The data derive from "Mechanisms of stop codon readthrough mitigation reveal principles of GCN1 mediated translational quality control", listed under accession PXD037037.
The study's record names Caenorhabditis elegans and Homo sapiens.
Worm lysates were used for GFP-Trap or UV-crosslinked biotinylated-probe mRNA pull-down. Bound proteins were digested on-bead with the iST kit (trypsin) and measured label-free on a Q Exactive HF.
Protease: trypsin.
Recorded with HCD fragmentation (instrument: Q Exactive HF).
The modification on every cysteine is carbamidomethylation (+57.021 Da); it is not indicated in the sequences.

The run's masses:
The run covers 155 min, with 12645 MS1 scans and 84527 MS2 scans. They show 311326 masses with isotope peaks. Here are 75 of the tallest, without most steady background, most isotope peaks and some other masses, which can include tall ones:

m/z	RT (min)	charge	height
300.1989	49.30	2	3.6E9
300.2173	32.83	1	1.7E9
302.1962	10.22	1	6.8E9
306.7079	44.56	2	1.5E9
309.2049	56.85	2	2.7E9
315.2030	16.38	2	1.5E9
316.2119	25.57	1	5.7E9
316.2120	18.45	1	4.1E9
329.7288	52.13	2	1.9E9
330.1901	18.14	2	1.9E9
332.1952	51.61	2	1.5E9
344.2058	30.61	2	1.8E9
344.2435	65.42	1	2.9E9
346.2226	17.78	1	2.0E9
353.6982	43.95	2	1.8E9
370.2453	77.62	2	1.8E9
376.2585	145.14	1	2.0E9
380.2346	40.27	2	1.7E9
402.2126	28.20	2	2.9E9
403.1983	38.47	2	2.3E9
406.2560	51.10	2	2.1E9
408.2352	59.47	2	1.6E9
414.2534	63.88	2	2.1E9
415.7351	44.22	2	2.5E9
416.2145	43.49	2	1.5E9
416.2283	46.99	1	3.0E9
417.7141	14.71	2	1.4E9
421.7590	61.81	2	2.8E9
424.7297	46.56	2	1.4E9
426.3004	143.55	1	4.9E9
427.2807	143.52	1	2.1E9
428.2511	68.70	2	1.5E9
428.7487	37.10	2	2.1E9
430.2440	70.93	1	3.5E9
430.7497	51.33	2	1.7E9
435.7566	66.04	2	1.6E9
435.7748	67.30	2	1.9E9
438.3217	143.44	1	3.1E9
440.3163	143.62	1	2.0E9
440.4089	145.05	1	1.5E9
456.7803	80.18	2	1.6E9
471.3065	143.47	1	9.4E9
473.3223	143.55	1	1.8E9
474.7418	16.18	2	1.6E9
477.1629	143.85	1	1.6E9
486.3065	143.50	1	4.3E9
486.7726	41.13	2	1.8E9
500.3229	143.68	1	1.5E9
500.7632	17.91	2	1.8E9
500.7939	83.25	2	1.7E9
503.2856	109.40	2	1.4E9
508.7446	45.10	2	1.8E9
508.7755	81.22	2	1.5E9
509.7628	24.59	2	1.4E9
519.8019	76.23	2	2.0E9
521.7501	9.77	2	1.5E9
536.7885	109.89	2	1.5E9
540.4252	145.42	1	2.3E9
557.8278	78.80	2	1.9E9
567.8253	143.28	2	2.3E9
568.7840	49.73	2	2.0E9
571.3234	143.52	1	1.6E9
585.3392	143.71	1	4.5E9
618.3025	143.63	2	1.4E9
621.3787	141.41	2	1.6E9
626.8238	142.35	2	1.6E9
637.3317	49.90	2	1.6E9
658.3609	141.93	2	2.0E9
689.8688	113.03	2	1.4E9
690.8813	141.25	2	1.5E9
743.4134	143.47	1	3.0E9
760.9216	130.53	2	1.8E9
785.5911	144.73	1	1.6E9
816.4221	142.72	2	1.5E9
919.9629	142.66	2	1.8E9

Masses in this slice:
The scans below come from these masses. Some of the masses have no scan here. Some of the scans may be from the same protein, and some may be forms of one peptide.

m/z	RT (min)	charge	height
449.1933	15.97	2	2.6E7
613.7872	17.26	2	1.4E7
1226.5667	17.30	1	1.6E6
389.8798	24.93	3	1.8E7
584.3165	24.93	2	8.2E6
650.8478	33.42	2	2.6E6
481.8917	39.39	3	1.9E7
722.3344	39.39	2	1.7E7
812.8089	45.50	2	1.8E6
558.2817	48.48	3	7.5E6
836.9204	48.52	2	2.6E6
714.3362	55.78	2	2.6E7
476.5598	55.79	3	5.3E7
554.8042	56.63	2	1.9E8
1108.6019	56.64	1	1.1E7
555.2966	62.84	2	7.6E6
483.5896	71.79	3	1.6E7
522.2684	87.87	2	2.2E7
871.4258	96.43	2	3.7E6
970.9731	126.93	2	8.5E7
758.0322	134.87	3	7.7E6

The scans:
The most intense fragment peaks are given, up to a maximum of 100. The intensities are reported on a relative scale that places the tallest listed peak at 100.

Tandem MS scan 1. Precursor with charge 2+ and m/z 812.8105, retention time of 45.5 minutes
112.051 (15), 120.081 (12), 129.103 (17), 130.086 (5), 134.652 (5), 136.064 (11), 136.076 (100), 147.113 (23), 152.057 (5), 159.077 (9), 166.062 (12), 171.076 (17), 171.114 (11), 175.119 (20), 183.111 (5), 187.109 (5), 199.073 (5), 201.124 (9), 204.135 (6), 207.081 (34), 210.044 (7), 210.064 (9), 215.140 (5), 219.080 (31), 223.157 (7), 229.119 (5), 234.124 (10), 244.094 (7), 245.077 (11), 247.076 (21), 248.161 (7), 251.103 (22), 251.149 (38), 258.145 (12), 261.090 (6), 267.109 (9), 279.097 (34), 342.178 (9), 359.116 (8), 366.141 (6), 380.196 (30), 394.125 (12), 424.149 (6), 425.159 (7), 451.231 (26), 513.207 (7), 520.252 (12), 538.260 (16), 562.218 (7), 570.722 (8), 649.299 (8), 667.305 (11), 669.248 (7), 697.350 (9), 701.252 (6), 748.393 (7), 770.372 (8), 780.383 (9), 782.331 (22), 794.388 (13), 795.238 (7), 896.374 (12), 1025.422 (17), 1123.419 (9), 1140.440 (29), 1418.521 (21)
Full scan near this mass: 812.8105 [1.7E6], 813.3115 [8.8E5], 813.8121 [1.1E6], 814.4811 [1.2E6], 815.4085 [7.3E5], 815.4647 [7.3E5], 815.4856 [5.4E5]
Rank 1: IHEASEDNEDYDMG (confident, 99%)
Protein: Serine/threonine-protein kinase akt-1 (akt-1, Q17941)
Explained peaks: 207.081 y2 | 251.149 b2 | 380.196 b3 | 451.231 b4 | 538.260 b5 | 667.305 b6 | 782.331 b7 | 896.374 b8 | 1025.422 b9 | 513.207 b9 2+ | 1140.440 b10 | 570.722 b10 2+ | 1418.521 b12 | 520.252 b5-H2O | 649.299 b6-H2O | 1123.419 b10-NH3 | 562.218 b10-NH3 2+ | 701.252 b12-NH3 2+ | 223.157 a2 | 159.077 internal AS | 219.080 internal DM-CO | 244.094 internal NE | 245.077 internal ED | 247.076 internal DM | 251.103 internal DY-CO | 267.109 internal HE | 279.097 internal DY | 394.125 internal DYD | 136.076 imm(Y)

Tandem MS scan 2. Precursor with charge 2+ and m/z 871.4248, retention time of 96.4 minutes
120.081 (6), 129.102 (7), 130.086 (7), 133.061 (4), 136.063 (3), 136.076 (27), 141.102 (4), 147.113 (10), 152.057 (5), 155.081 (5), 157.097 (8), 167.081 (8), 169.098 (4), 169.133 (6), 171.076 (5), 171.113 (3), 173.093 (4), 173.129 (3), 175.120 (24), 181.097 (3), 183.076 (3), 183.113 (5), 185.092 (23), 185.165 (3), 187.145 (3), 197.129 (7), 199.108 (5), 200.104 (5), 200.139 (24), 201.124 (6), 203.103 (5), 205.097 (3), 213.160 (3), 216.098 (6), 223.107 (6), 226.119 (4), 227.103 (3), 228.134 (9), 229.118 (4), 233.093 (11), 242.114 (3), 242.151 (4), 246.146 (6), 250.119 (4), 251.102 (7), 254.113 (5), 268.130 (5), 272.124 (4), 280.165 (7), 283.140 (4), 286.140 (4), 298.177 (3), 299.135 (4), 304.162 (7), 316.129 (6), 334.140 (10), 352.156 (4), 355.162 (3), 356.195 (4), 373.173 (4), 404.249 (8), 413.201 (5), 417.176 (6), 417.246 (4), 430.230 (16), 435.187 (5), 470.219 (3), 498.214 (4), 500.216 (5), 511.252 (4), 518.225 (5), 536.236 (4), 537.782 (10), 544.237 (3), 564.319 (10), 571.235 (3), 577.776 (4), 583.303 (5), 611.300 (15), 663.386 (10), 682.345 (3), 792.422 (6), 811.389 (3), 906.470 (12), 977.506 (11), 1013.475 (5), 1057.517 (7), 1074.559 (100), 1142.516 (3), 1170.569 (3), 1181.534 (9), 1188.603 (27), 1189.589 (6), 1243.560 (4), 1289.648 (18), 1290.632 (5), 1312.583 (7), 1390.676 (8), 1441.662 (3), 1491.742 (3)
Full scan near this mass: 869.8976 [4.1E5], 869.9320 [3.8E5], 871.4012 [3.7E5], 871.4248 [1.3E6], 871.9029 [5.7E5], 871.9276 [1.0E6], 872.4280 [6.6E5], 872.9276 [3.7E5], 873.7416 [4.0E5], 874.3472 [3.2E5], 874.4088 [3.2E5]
Rank 1: YSTTTNPANEVFIER (confident, 99%)
Protein: Enoyl-CoA hydratase, mitochondrial (ech-5, O45106)
Explained peaks: 175.120 y1 | 304.162 y2 | 417.246 y3 | 564.319 y4 | 663.386 y5 | 792.422 y6 | 906.470 y7 | 977.506 y8 | 1074.559 y9 | 537.782 y9 2+ | 1188.603 y10 | 1289.648 y11 | 1491.742 y13 | 251.102 b2 | 233.093 b2-H2O | 334.140 b3-H2O | 435.187 b4-H2O | 536.236 b5-H2O | 223.107 a2 | 141.102 internal PA-CO | 169.098 internal PA | 185.092 internal TT-H2O | 201.124 internal EV-CO | 203.103 internal TT | 216.098 internal TN | 229.118 internal EV | 283.140 internal NPA | 511.252 internal PANEV | 120.081 imm(F) | 136.076 imm(Y)

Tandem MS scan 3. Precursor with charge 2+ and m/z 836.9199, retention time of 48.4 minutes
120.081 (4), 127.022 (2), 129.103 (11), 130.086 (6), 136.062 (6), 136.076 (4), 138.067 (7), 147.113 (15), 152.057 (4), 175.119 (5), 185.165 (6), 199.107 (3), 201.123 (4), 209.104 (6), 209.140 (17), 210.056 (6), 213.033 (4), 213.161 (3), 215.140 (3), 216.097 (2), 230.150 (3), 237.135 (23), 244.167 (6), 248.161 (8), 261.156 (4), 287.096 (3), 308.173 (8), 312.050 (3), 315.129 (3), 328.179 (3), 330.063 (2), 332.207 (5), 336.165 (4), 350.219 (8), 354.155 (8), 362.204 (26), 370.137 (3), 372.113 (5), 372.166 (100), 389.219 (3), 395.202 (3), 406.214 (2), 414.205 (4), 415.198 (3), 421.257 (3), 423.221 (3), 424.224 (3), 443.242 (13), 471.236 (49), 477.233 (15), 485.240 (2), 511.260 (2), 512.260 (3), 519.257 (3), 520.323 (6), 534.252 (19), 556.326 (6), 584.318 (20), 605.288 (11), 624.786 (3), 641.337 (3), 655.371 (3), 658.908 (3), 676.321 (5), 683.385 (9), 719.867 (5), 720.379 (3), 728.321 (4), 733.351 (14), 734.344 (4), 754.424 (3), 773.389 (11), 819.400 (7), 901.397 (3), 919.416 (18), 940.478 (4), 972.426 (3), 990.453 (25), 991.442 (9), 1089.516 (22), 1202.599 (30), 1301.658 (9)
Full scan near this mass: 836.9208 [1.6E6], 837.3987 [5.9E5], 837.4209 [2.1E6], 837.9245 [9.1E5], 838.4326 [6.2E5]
Rank 1: YAHVIVAGEGAAGN[Deamidated]NTK (fairly confident, 90%) / YAHVIVAGEGAAGNN[Deamidated]TK (doubtful, 10%)
Protein: Peptidase M16 N-terminal domain-containing protein (ucr-2.2, Q22370)
Explained peaks (best match): 147.113 y1 | 248.161 y2 | 362.204 y3 | 477.233 y4 | 534.252 y5 | 605.288 y6 | 676.321 y7 | 733.351 y8 | 919.416 y10 | 990.453 y11 | 1089.516 y12 | 1202.599 y13 | 1301.658 y14 | 719.867 y15 2+ | 372.166 b3 | 471.236 b4 | 584.318 b5 | 683.385 b6 | 754.424 b7 | 940.478 b9 | 129.103 y1-H2O | 130.086 y1-NH3 | 230.150 y2-H2O | 901.397 y10-H2O | 972.426 y11-H2O | 354.155 b3-H2O | 443.242 a4 | 556.326 a5 | 185.165 internal VI-CO | 209.104 internal AH | 209.140 internal HV-CO | 213.161 internal VI | 216.097 internal NT | 237.135 internal HV | 287.096 internal GN[Deamidated]N | 308.173 internal AHV | 315.129 internal AGEG | 350.219 internal HVI | 421.257 internal AHVI | 136.076 imm(Y)

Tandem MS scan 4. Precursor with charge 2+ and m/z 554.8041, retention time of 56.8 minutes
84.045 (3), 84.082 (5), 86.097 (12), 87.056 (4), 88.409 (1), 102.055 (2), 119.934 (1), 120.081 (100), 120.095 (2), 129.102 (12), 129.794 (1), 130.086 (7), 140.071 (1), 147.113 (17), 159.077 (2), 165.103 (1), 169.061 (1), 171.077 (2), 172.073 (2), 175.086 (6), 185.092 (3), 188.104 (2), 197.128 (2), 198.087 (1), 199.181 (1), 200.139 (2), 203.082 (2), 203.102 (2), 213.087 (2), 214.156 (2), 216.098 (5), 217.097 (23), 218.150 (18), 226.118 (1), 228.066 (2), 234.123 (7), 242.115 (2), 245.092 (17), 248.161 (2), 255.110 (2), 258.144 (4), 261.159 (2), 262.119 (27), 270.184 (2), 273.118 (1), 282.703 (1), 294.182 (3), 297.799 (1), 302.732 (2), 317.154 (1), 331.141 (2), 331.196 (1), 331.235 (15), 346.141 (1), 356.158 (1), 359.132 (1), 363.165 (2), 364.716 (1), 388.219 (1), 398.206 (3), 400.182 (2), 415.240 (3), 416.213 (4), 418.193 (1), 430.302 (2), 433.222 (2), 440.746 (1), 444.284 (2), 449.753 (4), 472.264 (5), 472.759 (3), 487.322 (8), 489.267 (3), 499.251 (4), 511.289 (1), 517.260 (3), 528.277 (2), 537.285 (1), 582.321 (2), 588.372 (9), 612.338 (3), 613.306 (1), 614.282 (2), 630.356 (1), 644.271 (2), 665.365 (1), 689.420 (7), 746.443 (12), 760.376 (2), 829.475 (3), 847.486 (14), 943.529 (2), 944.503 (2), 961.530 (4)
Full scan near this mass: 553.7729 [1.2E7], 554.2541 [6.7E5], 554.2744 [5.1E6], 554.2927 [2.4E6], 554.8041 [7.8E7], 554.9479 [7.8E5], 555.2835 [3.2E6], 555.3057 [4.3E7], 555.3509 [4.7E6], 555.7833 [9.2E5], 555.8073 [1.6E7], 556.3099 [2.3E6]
Rank 1: FNTGTTGVIAK (confident, 99%)
Protein: Peptidase M16 N-terminal domain-containing protein (ucr-2.2, Q22370)
Explained peaks: 147.113 y1 | 218.150 y2 | 331.235 y3 | 430.302 y4 | 487.322 y5 | 588.372 y6 | 689.420 y7 | 746.443 y8 | 847.486 y9 | 961.530 y10 | 262.119 b2 | 363.165 b3 | 129.102 y1-H2O | 130.086 y1-NH3 | 200.139 y2-H2O | 364.716 y8-H2O 2+ | 829.475 y9-H2O | 415.240 y9-H2O 2+ | 943.529 y10-H2O | 944.503 y10-NH3 | 472.264 y10-H2O 2+ | 472.759 y10-NH3 2+ | 245.092 b2-NH3 | 346.141 b3-NH3 | 234.123 a2 | 159.077 internal TG | 185.092 internal TT-H2O | 188.104 internal NT-CO | 198.087 internal NT-H2O | 203.102 internal TT | 216.098 internal NT | 255.110 internal NTG-H2O | 258.144 internal TGV | 270.184 internal GVI | 273.118 internal NTG | 84.082 imm(K-NH3) | 86.097 imm(L/I) | 87.056 imm(N) | 120.081 imm(F)

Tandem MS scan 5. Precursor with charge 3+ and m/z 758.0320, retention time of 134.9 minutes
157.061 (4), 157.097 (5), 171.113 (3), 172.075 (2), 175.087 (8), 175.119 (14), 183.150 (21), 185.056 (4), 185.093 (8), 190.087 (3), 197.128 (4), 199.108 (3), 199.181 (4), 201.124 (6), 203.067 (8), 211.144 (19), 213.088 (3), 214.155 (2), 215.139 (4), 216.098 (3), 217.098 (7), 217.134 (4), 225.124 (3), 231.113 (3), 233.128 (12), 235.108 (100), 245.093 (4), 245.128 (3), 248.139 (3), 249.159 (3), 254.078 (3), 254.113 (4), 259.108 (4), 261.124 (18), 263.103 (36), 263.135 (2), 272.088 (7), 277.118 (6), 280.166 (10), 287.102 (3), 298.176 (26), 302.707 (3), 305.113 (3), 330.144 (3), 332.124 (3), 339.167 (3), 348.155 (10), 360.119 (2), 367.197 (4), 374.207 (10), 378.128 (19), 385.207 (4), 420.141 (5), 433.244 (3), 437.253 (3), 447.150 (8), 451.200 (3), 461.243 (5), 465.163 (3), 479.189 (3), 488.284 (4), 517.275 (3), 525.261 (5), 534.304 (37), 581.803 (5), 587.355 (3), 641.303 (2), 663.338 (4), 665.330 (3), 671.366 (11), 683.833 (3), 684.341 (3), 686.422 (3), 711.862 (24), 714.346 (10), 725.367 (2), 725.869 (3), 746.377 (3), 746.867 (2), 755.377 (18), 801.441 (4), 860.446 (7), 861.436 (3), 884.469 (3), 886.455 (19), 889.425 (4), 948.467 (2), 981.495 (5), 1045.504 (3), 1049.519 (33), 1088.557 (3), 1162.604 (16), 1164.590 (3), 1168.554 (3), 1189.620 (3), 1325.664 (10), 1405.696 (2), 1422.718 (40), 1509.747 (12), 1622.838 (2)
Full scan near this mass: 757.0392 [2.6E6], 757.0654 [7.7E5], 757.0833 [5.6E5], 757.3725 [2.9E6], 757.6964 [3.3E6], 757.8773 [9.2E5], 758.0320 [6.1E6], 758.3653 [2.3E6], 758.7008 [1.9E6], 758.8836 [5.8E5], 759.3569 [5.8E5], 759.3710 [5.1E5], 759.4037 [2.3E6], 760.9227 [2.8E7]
Rank 1: DFDSSPLSPYLYQSHPYVR selected as M+1 (confident, 99%)
Protein: Uncharacterized protein (CELE_F40A3.6, O16266)
Explained peaks: 175.119 y1 | 437.253 y3 | 534.304 y4 | 671.366 y5 | 886.455 y7 | 1049.519 y8 | 525.261 y8 2+ | 1162.604 y9 | 581.803 y9 2+ | 1325.664 y10 | 663.338 y10 2+ | 1422.718 y11 | 711.862 y11 2+ | 1509.747 y12 | 755.377 y12 2+ | 1622.838 y13 | 860.446 y14 2+ | 263.103 b2 | 378.128 b3 | 465.163 b4 | 517.275 y4-NH3 | 1405.696 y11-NH3 | 746.377 y12-H2O 2+ | 746.867 y12-NH3 2+ | 245.093 b2-H2O | 360.119 b3-H2O | 447.150 b4-H2O | 235.108 a2 | 157.097 internal SP-CO | 183.150 internal PL-CO | 185.056 internal DS-H2O | 185.093 internal SP | 201.124 internal LS | 203.067 internal DS | 211.144 internal PL | 216.098 internal QS | 233.128 internal PY-CO | 261.124 internal PY | 280.166 internal SPL-H2O | 298.176 internal SPL | 330.144 internal SPY-H2O | 348.155 internal SPY | 374.207 internal PYL | 385.207 internal SSPL | 461.243 internal LSPY | 665.330 internal PYLYQ

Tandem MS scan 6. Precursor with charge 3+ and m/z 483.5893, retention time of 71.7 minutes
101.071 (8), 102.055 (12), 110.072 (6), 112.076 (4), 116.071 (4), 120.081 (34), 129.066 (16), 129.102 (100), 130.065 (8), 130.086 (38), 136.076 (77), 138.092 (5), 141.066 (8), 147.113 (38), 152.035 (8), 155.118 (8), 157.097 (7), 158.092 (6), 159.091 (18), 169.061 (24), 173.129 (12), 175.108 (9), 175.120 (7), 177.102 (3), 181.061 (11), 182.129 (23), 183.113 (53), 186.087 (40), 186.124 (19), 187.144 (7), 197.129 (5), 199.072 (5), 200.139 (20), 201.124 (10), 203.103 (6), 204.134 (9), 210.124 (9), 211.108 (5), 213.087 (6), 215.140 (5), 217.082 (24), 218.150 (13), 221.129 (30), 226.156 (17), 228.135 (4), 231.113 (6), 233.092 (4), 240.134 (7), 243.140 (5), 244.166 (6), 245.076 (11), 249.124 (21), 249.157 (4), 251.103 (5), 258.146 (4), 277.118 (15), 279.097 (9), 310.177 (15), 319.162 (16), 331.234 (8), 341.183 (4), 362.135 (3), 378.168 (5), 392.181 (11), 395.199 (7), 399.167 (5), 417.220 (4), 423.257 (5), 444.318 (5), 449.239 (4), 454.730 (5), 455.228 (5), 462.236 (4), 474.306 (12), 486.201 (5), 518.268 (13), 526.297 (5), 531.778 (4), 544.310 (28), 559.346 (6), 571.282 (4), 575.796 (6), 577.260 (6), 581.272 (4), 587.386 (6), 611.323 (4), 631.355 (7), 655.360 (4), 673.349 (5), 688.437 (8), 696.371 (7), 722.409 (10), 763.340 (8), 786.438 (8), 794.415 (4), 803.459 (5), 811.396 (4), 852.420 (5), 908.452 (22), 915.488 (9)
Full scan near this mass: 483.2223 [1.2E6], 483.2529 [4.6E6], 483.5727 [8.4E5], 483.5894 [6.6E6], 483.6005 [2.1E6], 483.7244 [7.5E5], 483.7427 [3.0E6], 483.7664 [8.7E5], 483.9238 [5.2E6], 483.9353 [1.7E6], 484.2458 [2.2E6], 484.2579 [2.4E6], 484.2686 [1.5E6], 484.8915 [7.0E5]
Rank 1: QVAGGKPDWSLYK (confident, 99%)
Protein: NADH dehydrogenase [ubiquinone] flavoprotein 3, mitochondrial (nduv-3, Q95XG6)
Explained peaks: 147.113 y1 | 310.177 y2 | 423.257 y3 | 696.371 y5 | 811.396 y6 | 908.452 y7 | 454.730 y7 2+ | 575.796 y10 2+ | 611.323 y11 2+ | 228.135 b2 | 129.102 y1-H2O | 130.086 y1-NH3 | 210.124 b2-H2O | 211.108 b2-NH3 | 101.071 a1 | 200.139 a2 | 186.087 internal AGG | 341.183 internal KPD | 399.167 internal PDW | 486.201 internal PDWS | 136.076 imm(Y) | 159.091 imm(W) | 455.228 y7 2+ isotope

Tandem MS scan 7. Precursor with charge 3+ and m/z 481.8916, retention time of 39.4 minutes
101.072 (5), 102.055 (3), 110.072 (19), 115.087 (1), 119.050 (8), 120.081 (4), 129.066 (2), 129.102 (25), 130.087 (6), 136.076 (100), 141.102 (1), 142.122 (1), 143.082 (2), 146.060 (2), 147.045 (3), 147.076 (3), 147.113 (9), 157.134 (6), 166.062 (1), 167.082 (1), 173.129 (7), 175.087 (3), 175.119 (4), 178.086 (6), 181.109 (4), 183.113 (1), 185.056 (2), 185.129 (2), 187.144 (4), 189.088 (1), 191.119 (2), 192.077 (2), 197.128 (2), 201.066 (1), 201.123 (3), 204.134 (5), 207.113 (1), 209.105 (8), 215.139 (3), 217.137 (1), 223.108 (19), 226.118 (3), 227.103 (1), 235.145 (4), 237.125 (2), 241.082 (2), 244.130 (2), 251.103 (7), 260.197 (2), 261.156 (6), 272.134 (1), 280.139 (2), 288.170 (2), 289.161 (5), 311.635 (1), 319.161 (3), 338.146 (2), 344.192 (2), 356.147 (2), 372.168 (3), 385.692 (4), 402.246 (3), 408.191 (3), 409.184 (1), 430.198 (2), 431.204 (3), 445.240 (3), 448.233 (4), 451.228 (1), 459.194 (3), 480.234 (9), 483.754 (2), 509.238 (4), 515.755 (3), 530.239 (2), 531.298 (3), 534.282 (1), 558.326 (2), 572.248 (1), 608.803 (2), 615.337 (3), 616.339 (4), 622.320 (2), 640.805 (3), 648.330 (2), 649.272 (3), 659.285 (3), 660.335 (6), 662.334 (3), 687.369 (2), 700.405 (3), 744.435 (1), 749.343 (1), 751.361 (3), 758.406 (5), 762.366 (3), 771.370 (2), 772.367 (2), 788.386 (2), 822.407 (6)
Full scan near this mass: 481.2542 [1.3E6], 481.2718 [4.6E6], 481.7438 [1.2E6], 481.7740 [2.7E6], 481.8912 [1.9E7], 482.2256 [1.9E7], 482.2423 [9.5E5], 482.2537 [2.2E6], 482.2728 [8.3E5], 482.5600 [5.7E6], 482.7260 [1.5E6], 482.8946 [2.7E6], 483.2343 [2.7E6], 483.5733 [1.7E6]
Rank 1: YSYAHAEITM[Oxidation]NK (confident, 99%)
Protein: NADH dehydrogenase [ubiquinone] flavoprotein 3, mitochondrial (nduv-3, Q95XG6)
Explained peaks: 147.113 y1 | 261.156 y2 | 408.191 y3 | 509.238 y4 | 622.320 y5 | 751.361 y6 | 822.407 y7 | 480.234 y8 2+ | 515.755 y9 2+ | 640.805 y11 2+ | 251.103 b2 | 311.635 b5 2+ | 649.272 b11 2+ | 129.102 y1-H2O | 130.087 y1-NH3 | 244.130 y2-NH3 | 344.192 y3-CH4SO | 445.240 y4-CH4SO | 558.326 y5-CH4SO | 687.369 y6-CH4SO | 758.406 y7-CH4SO | 448.233 y8-CH4SO 2+ | 483.754 y9-CH4SO 2+ | 608.803 y11-CH4SO 2+ | 338.146 b6-H2O 2+ | 223.108 a2 | 181.109 internal AH-CO | 187.144 internal IT-CO | 197.128 internal IT-H2O | 209.105 internal AH | 215.139 internal IT | 280.139 internal AHA | 372.168 internal YAH | 409.184 internal AHAE | 451.228 internal HAEI | 102.055 imm(E) | 110.072 imm(H) | 136.076 imm(Y)

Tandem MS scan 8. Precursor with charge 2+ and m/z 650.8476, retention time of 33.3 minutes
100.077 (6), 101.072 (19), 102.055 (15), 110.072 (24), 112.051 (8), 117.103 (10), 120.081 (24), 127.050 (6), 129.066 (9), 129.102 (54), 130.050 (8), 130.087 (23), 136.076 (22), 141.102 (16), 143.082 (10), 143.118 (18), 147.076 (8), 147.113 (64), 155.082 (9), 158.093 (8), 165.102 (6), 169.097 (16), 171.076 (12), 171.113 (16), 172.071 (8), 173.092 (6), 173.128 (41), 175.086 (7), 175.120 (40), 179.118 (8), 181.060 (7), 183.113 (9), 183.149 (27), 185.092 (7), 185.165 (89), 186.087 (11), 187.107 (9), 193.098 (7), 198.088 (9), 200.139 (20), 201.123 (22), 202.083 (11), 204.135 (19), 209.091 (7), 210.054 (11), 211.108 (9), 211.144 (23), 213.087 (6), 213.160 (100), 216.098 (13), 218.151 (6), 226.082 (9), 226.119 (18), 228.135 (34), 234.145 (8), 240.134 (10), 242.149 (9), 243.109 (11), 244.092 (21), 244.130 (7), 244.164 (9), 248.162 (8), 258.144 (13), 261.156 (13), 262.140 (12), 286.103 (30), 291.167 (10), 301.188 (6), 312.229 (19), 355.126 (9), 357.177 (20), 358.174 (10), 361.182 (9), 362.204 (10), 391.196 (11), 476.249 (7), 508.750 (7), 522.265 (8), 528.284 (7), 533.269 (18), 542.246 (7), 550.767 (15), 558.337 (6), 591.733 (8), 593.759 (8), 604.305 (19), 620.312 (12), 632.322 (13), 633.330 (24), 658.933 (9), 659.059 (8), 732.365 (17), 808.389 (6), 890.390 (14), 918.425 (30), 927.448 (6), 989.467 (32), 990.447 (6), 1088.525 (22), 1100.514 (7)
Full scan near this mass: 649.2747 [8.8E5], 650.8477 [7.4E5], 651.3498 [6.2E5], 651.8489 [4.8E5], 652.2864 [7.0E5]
Compared with scan 3, this peptide measures about 372.14 Da lighter. Recurring here: that scan's y1, y2 and y3.
Rank 1: VIVAGEGAAGNNTK (confident, 99%)
Protein: Peptidase M16 N-terminal domain-containing protein (ucr-2.2, Q22370)
Explained peaks: 147.113 y1 | 248.162 y2 | 362.204 y3 | 476.249 y4 | 533.269 y5 | 604.305 y6 | 732.365 y8 | 918.425 y10 | 989.467 y11 | 213.160 b2 | 312.229 b3 | 129.102 y1-H2O | 130.087 y1-NH3 | 358.174 y8-NH3 2+ | 185.165 a2 | 226.082 internal GEG-H2O | 228.135 internal VAG | 243.109 internal AGN | 244.092 internal GEG | 357.177 internal VAGE | 102.055 imm(E)

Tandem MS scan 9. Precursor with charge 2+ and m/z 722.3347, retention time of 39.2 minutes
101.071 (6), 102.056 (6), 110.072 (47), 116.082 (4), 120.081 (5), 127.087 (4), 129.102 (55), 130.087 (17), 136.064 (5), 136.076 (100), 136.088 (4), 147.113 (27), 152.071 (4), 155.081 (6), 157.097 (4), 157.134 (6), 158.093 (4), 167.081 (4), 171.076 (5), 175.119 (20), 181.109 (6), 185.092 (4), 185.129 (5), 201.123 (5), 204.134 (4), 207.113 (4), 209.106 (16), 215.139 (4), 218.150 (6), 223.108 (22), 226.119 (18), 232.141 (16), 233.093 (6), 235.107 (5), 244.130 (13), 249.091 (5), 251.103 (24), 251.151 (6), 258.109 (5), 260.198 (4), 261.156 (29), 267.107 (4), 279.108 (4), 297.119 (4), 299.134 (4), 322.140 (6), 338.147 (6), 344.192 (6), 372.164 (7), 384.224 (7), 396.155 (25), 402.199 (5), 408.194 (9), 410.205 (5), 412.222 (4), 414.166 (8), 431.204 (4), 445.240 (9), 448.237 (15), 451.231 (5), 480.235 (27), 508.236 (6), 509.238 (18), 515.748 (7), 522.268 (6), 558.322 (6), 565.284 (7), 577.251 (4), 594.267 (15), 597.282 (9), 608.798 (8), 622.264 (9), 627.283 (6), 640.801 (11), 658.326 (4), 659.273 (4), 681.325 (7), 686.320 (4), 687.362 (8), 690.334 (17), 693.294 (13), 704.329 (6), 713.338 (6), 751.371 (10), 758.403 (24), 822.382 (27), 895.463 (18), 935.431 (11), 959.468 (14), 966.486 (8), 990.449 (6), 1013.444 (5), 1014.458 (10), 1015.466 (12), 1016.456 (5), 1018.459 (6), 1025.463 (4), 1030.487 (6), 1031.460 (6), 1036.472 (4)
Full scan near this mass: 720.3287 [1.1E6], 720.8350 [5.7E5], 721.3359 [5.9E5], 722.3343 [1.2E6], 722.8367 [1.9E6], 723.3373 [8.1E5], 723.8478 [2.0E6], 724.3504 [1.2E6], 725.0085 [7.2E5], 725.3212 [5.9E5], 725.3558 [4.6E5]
Same neutral mass as scan 7, in a different charge state and at about the same time. The peaks in common include that scan's y1, y2, y3, y4, y6, y8 2+, y9 2+ and y11 2+.
Rank 1: YSYAHAEITM[Oxidation]NK (confident, 99%)
Protein: NADH dehydrogenase [ubiquinone] flavoprotein 3, mitochondrial (nduv-3, Q95XG6)
Explained peaks: 147.113 y1 | 261.156 y2 | 408.194 y3 | 509.238 y4 | 751.371 y6 | 959.468 y8 | 480.235 y8 2+ | 1030.487 y9 | 515.748 y9 2+ | 597.282 y10 2+ | 640.801 y11 2+ | 251.103 b2 | 414.166 b3 | 622.264 b5 | 693.294 b6 | 935.431 b8 | 1036.472 b9 | 129.102 y1-H2O | 130.087 y1-NH3 | 244.130 y2-NH3 | 344.192 y3-CH4SO | 445.240 y4-CH4SO | 558.322 y5-CH4SO | 758.403 y7-CH4SO | 895.463 y8-CH4SO | 448.237 y8-CH4SO 2+ | 565.284 y10-CH4SO 2+ | 608.798 y11-CH4SO 2+ | 233.093 b2-H2O | 396.155 b3-H2O | 338.147 b6-H2O 2+ | 1018.459 b9-H2O | 223.108 a2 | 594.267 a5 | 690.334 parent-CH4SO 2+ | 713.338 parent-H2O 2+ | 207.113 internal YA-CO | 215.139 internal IT | 235.107 internal YA | 249.091 internal TM[Oxidation] | 322.140 internal SYA | 451.231 internal HAEI | 102.056 imm(E) | 110.072 imm(H) | 136.076 imm(Y)

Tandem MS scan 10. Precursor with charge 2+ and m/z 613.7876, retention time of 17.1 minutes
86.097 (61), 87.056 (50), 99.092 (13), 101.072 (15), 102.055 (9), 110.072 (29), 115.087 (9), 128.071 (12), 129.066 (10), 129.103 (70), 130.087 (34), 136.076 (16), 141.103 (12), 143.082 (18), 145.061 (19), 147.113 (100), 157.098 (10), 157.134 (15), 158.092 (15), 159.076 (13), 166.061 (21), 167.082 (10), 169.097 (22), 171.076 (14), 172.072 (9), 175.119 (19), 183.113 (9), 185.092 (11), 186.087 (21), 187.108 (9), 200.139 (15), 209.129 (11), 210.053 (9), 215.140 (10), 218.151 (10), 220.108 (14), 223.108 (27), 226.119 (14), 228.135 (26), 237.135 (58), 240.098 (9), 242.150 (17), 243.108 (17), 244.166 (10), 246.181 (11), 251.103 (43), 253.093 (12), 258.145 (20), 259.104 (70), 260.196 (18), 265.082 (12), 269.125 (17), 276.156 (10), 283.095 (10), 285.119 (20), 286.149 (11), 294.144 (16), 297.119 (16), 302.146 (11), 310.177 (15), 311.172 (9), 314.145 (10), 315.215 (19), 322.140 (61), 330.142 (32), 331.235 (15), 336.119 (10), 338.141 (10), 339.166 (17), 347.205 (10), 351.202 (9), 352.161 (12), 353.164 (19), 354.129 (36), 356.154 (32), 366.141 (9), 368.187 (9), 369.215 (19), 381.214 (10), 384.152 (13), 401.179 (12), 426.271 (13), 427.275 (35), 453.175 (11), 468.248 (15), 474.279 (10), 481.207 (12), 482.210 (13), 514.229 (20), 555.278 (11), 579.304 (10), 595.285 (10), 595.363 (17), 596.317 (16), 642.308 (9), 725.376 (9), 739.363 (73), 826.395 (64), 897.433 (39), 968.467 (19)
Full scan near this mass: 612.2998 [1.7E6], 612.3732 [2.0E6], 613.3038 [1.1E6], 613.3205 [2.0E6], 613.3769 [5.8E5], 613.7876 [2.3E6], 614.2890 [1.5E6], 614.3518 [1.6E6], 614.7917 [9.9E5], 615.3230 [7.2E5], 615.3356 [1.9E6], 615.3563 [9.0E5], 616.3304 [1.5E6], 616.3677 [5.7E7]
Rank 1: SGNAASPSSSAYK (confident, 99%)
Protein: Peptidase M16 N-terminal domain-containing protein (ucr-2.2, Q22370)
Explained peaks: 147.113 y1 | 310.177 y2 | 381.214 y3 | 468.248 y4 | 555.278 y5 | 642.308 y6 | 739.363 y7 | 826.395 y8 | 897.433 y9 | 968.467 y10 | 145.061 b2 | 259.104 b3 | 330.142 b4 | 401.179 b5 | 129.103 y1-H2O | 130.087 y1-NH3 | 384.152 b5-NH3 | 302.146 a4 | 243.108 internal GNA | 314.145 internal GNAA | 322.140 internal SAY | 87.056 imm(N) | 136.076 imm(Y)

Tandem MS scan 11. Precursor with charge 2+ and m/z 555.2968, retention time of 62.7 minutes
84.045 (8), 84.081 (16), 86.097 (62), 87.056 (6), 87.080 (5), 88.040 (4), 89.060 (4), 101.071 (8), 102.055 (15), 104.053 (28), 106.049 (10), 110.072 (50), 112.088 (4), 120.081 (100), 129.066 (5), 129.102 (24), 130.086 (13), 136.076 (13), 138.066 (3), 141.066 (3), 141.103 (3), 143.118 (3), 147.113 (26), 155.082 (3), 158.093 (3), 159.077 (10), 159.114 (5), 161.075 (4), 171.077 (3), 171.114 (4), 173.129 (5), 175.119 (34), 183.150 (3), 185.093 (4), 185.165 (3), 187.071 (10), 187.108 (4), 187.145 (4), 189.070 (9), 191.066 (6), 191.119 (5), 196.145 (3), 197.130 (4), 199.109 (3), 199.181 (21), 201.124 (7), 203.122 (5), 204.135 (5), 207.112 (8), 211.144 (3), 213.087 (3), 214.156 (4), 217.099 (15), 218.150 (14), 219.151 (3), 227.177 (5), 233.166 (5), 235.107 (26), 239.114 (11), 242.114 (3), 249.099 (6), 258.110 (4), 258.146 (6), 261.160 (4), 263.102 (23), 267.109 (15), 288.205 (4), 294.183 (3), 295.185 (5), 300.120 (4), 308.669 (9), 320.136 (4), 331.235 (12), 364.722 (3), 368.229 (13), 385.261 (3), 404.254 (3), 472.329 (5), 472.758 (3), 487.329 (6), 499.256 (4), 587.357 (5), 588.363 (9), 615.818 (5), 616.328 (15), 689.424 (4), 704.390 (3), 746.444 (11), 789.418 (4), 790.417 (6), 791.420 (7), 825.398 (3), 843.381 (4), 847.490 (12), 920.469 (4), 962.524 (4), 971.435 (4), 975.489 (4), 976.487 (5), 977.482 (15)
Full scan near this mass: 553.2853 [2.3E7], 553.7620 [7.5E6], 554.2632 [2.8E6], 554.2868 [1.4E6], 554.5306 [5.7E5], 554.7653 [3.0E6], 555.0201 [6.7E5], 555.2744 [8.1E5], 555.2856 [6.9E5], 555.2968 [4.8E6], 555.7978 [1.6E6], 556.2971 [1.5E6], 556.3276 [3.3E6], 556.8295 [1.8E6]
Against scan 4, the neutral mass is about 0.99 Da heavier. Shared peaks include that scan's y1, y2, y3, y5, y6, y7, y8 and y9. Moved by the same mass: scan 4's b2 to 263.102, y10 to 962.524.
Rank 1: FN[Deamidated]TGTTGVIAK (confident, 99%)
Protein: Peptidase M16 N-terminal domain-containing protein (ucr-2.2, Q22370)
Explained peaks: 147.113 y1 | 218.150 y2 | 331.235 y3 | 487.329 y5 | 588.363 y6 | 689.424 y7 | 746.444 y8 | 847.490 y9 | 962.524 y10 | 263.102 b2 | 129.102 y1-H2O | 130.086 y1-NH3 | 201.124 y2-NH3 | 364.722 y8-H2O 2+ | 472.758 y10-H2O 2+ | 235.107 a2 | 258.146 internal TGV | 84.081 imm(K-NH3) | 86.097 imm(L/I) | 120.081 imm(F)

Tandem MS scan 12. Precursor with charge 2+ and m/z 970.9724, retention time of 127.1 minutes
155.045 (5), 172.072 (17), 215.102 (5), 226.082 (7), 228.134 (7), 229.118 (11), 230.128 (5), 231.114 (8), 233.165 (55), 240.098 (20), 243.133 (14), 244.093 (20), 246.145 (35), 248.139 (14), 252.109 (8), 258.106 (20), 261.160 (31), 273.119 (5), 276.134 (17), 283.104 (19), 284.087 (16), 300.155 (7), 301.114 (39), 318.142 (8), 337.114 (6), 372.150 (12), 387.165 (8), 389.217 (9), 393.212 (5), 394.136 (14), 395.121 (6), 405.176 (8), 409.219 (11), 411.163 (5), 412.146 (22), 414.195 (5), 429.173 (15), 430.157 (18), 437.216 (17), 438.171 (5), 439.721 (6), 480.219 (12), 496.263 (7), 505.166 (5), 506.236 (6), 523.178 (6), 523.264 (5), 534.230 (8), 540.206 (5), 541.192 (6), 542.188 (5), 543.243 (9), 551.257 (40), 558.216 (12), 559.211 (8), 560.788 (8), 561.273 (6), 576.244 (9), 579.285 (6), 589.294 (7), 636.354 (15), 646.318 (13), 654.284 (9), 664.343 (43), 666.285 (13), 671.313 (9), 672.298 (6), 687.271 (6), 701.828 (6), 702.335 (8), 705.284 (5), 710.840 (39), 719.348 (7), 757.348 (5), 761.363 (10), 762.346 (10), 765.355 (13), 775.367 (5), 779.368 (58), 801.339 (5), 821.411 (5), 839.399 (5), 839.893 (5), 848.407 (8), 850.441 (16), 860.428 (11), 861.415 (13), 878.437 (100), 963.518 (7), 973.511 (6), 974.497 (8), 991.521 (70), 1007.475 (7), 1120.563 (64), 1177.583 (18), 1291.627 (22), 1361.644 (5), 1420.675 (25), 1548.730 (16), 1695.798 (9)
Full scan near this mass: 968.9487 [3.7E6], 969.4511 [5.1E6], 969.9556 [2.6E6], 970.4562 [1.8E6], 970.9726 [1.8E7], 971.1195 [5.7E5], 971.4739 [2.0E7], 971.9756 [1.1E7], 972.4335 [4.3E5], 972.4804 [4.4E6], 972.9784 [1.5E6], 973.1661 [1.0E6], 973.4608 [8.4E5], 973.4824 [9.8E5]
Rank 1: unassigned

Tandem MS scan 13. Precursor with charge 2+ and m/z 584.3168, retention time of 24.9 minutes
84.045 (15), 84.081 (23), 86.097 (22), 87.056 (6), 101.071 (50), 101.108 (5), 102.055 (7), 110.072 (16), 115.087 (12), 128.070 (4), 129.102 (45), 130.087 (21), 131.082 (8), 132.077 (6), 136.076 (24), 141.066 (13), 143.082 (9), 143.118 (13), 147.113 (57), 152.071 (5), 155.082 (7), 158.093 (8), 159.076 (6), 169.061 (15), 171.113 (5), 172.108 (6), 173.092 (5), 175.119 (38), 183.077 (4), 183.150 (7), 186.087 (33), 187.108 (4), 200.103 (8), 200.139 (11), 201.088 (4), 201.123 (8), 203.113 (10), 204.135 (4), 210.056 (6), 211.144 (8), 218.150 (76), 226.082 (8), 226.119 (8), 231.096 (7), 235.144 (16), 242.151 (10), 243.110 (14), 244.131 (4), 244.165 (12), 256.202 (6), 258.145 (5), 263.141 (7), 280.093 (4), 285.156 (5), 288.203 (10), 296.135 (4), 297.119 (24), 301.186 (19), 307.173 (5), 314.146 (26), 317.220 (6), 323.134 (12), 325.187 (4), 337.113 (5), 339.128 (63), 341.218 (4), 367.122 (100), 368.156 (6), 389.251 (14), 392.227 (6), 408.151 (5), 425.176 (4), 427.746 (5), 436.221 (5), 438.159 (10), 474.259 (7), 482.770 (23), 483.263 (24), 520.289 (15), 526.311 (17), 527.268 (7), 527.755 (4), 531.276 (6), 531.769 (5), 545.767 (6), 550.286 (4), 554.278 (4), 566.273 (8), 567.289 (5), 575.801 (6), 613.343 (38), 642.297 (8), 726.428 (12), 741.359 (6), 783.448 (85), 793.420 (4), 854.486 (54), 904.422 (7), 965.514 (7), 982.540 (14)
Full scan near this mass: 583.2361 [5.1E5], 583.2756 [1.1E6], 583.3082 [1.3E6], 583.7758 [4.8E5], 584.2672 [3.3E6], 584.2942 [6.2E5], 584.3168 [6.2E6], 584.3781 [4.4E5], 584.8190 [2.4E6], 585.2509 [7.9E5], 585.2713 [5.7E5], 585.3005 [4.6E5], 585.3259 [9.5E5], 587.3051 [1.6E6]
Rank 1: ANQAGLSHTIR (confident, 99%)
Protein: Peptidase M16 N-terminal domain-containing protein (ucr-2.2, Q22370)
Explained peaks: 175.119 y1 | 288.203 y2 | 389.251 y3 | 526.311 y4 | 613.343 y5 | 307.173 y5 2+ | 726.428 y6 | 783.448 y7 | 392.227 y7 2+ | 854.486 y8 | 427.746 y8 2+ | 982.540 y9 | 186.087 b2 | 314.146 b3 | 965.514 y9-NH3 | 482.770 y9-H2O 2+ | 483.263 y9-NH3 2+ | 169.061 b2-NH3 | 296.135 b3-H2O | 297.119 b3-NH3 | 368.156 b4-NH3 | 425.176 b5-NH3 | 158.093 a2 | 575.801 parent-NH3 2+ | 242.151 internal AGL | 258.145 internal GLS | 84.045 imm(Q-NH3) | 86.097 imm(L/I) | 87.056 imm(N) | 101.071 imm(Q) | 110.072 imm(H)

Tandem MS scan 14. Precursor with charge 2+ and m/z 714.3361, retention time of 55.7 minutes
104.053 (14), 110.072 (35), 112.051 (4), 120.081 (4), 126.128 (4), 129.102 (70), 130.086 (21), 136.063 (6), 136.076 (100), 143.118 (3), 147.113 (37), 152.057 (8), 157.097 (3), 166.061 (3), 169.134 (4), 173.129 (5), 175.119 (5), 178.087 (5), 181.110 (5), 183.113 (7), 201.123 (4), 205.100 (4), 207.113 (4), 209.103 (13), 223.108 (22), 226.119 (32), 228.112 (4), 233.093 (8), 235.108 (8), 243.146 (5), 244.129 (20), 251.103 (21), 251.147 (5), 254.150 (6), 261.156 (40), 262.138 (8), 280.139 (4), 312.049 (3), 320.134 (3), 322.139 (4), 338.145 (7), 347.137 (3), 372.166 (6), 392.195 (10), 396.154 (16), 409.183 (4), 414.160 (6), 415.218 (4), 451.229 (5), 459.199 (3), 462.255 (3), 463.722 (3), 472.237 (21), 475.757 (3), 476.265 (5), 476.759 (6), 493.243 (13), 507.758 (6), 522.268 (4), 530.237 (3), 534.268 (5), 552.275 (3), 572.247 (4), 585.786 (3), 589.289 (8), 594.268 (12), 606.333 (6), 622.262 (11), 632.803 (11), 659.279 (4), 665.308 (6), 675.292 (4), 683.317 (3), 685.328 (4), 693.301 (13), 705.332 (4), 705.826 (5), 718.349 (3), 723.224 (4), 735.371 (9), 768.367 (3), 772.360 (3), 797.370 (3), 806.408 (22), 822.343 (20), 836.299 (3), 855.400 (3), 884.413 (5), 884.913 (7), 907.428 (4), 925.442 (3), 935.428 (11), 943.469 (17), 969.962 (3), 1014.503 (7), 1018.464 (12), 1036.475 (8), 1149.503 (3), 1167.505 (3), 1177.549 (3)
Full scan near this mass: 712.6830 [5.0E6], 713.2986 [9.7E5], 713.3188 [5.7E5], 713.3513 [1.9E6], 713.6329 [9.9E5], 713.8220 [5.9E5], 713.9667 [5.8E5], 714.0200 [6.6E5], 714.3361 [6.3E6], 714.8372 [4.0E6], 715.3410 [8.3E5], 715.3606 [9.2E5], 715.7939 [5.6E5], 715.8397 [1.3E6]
Against scan 7, this peptide measures about 16.00 Da lighter. Recurring here: scan 7's b2, y1 and y2. Shifted by that mass: that scan's y3 to 392.195, y4 to 493.243, y5 to 606.333, y6 to 735.371, y7 to 806.408.
Rank 1: YSYAHAEITMNK (confident, 99%)
Protein: NADH dehydrogenase [ubiquinone] flavoprotein 3, mitochondrial (nduv-3, Q95XG6)
Explained peaks: 147.113 y1 | 261.156 y2 | 392.195 y3 | 493.243 y4 | 606.333 y5 | 735.371 y6 | 806.408 y7 | 943.469 y8 | 472.237 y8 2+ | 1014.503 y9 | 507.758 y9 2+ | 589.289 y10 2+ | 632.803 y11 2+ | 251.103 b2 | 622.262 b5 | 693.301 b6 | 822.343 b7 | 935.428 b8 | 1036.475 b9 | 1167.505 b10 | 129.102 y1-H2O | 130.086 y1-NH3 | 243.146 y2-H2O | 244.129 y2-NH3 | 718.349 y6-NH3 | 463.722 y8-NH3 2+ | 233.093 b2-H2O | 396.154 b3-H2O | 675.292 b6-H2O | 338.145 b6-H2O 2+ | 1018.464 b9-H2O | 1149.503 b10-H2O | 223.108 a2 | 594.268 a5 | 665.308 a6 | 907.428 a8 | 705.332 parent-H2O 2+ | 705.826 parent-NH3 2+ | 181.110 internal AH-CO | 207.113 internal YA-CO | 209.103 internal AH | 235.108 internal YA | 280.139 internal AHA | 322.139 internal SYA | 347.137 internal TMN | 372.166 internal YAH | 409.183 internal AHAE | 415.218 internal AEIT | 451.229 internal HAEI | 459.199 internal SYAH | 104.053 imm(M) | 110.072 imm(H) | 136.076 imm(Y)

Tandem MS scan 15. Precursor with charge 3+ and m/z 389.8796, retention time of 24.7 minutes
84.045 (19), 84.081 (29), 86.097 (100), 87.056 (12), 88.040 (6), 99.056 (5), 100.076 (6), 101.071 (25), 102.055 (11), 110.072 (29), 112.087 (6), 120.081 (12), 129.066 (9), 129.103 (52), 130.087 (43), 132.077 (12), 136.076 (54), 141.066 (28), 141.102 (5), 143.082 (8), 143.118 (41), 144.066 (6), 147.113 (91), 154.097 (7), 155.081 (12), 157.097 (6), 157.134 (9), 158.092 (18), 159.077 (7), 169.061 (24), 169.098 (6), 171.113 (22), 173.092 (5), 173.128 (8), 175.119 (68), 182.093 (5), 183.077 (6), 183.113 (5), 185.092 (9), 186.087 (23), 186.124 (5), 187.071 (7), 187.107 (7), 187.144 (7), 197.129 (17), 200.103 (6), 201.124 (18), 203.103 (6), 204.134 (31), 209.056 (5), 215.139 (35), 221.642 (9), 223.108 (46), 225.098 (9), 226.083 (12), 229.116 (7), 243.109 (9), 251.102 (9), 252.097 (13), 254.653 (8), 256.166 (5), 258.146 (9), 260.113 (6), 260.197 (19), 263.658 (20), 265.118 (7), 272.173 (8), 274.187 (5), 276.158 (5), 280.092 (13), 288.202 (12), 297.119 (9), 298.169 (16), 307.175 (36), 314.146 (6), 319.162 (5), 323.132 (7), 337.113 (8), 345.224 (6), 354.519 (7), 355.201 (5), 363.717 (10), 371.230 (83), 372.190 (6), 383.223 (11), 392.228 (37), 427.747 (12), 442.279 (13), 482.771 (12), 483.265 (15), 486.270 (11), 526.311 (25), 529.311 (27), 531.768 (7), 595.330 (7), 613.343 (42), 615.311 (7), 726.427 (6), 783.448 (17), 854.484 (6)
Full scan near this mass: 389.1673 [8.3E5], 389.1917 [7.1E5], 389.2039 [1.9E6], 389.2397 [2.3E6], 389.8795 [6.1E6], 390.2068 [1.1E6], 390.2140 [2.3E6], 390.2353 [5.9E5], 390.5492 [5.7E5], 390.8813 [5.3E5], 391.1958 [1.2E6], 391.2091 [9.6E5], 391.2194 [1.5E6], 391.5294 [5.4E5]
Same neutral mass as scan 13, in a different charge state and at about the same time. The peaks in common include that scan's y4, y5, y5 2+, y6, y7, y7 2+, y8 and y8 2+.
Rank 1: ANQAGLSHTIR (confident, 99%)
Protein: Peptidase M16 N-terminal domain-containing protein (ucr-2.2, Q22370)
Explained peaks: 175.119 y1 | 288.202 y2 | 526.311 y4 | 263.658 y4 2+ | 613.343 y5 | 307.175 y5 2+ | 726.427 y6 | 363.717 y6 2+ | 783.448 y7 | 392.228 y7 2+ | 854.484 y8 | 427.747 y8 2+ | 186.087 b2 | 314.146 b3 | 186.124 y3-H2O 2+ | 254.653 y4-H2O 2+ | 595.330 y5-H2O | 298.169 y5-H2O 2+ | 355.201 y6-NH3 2+ | 383.223 y7-H2O 2+ | 482.771 y9-H2O 2+ | 483.265 y9-NH3 2+ | 169.061 b2-NH3 | 297.119 b3-NH3 | 158.092 a2 | 258.146 internal GLS | 84.045 imm(Q-NH3) | 86.097 imm(L/I) | 87.056 imm(N) | 101.071 imm(Q) | 110.072 imm(H) | 112.087 imm(R-NH3)

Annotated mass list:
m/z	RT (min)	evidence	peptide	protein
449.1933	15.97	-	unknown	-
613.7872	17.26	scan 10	SGNAASPSSSAYK	ucr-2.2
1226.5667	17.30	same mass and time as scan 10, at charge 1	SGNAASPSSSAYK	ucr-2.2
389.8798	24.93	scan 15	ANQAGLSHTIR	ucr-2.2
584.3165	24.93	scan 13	ANQAGLSHTIR	ucr-2.2
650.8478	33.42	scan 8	VIVAGEGAAGNNTK	ucr-2.2
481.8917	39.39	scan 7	YSYAHAEITM[Oxidation]NK	nduv-3
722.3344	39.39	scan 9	YSYAHAEITM[Oxidation]NK	nduv-3
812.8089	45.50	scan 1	IHEASEDNEDYDMG	akt-1
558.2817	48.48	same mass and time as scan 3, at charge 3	YAHVIVAGEGAAGN[Deamidated]NTK (site uncertain)	ucr-2.2
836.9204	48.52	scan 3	YAHVIVAGEGAAGN[Deamidated]NTK (site uncertain)	ucr-2.2
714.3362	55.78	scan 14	YSYAHAEITMNK	nduv-3
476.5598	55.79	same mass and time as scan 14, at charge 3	YSYAHAEITMNK	nduv-3
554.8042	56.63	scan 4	FNTGTTGVIAK	ucr-2.2
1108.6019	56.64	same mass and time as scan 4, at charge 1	FNTGTTGVIAK	ucr-2.2
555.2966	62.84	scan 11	FN[Deamidated]TGTTGVIAK	ucr-2.2
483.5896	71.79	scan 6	QVAGGKPDWSLYK	nduv-3
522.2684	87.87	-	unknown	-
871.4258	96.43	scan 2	YSTTTNPANEVFIER	ech-5
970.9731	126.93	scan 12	unknown	-
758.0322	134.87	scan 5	DFDSSPLSPYLYQSHPYVR selected as M+1	Uncharacterized protein (O16266)

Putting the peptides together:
- Scans 3, 4, 8, 10, 11, 13 and 15: 5 peptides of Peptidase M16 N-terminal domain-containing protein (ucr-2.2, Q22370). These scans cover residues 58-68, 225-237, 249-265 and 285-295 of its 422 residues.
- Scans 6, 7, 9 and 14: 2 peptides of NADH dehydrogenase [ubiquinone] flavoprotein 3, mitochondrial (nduv-3, Q95XG6). These scans cover residues 31-43 and 53-64 of its 83 residues.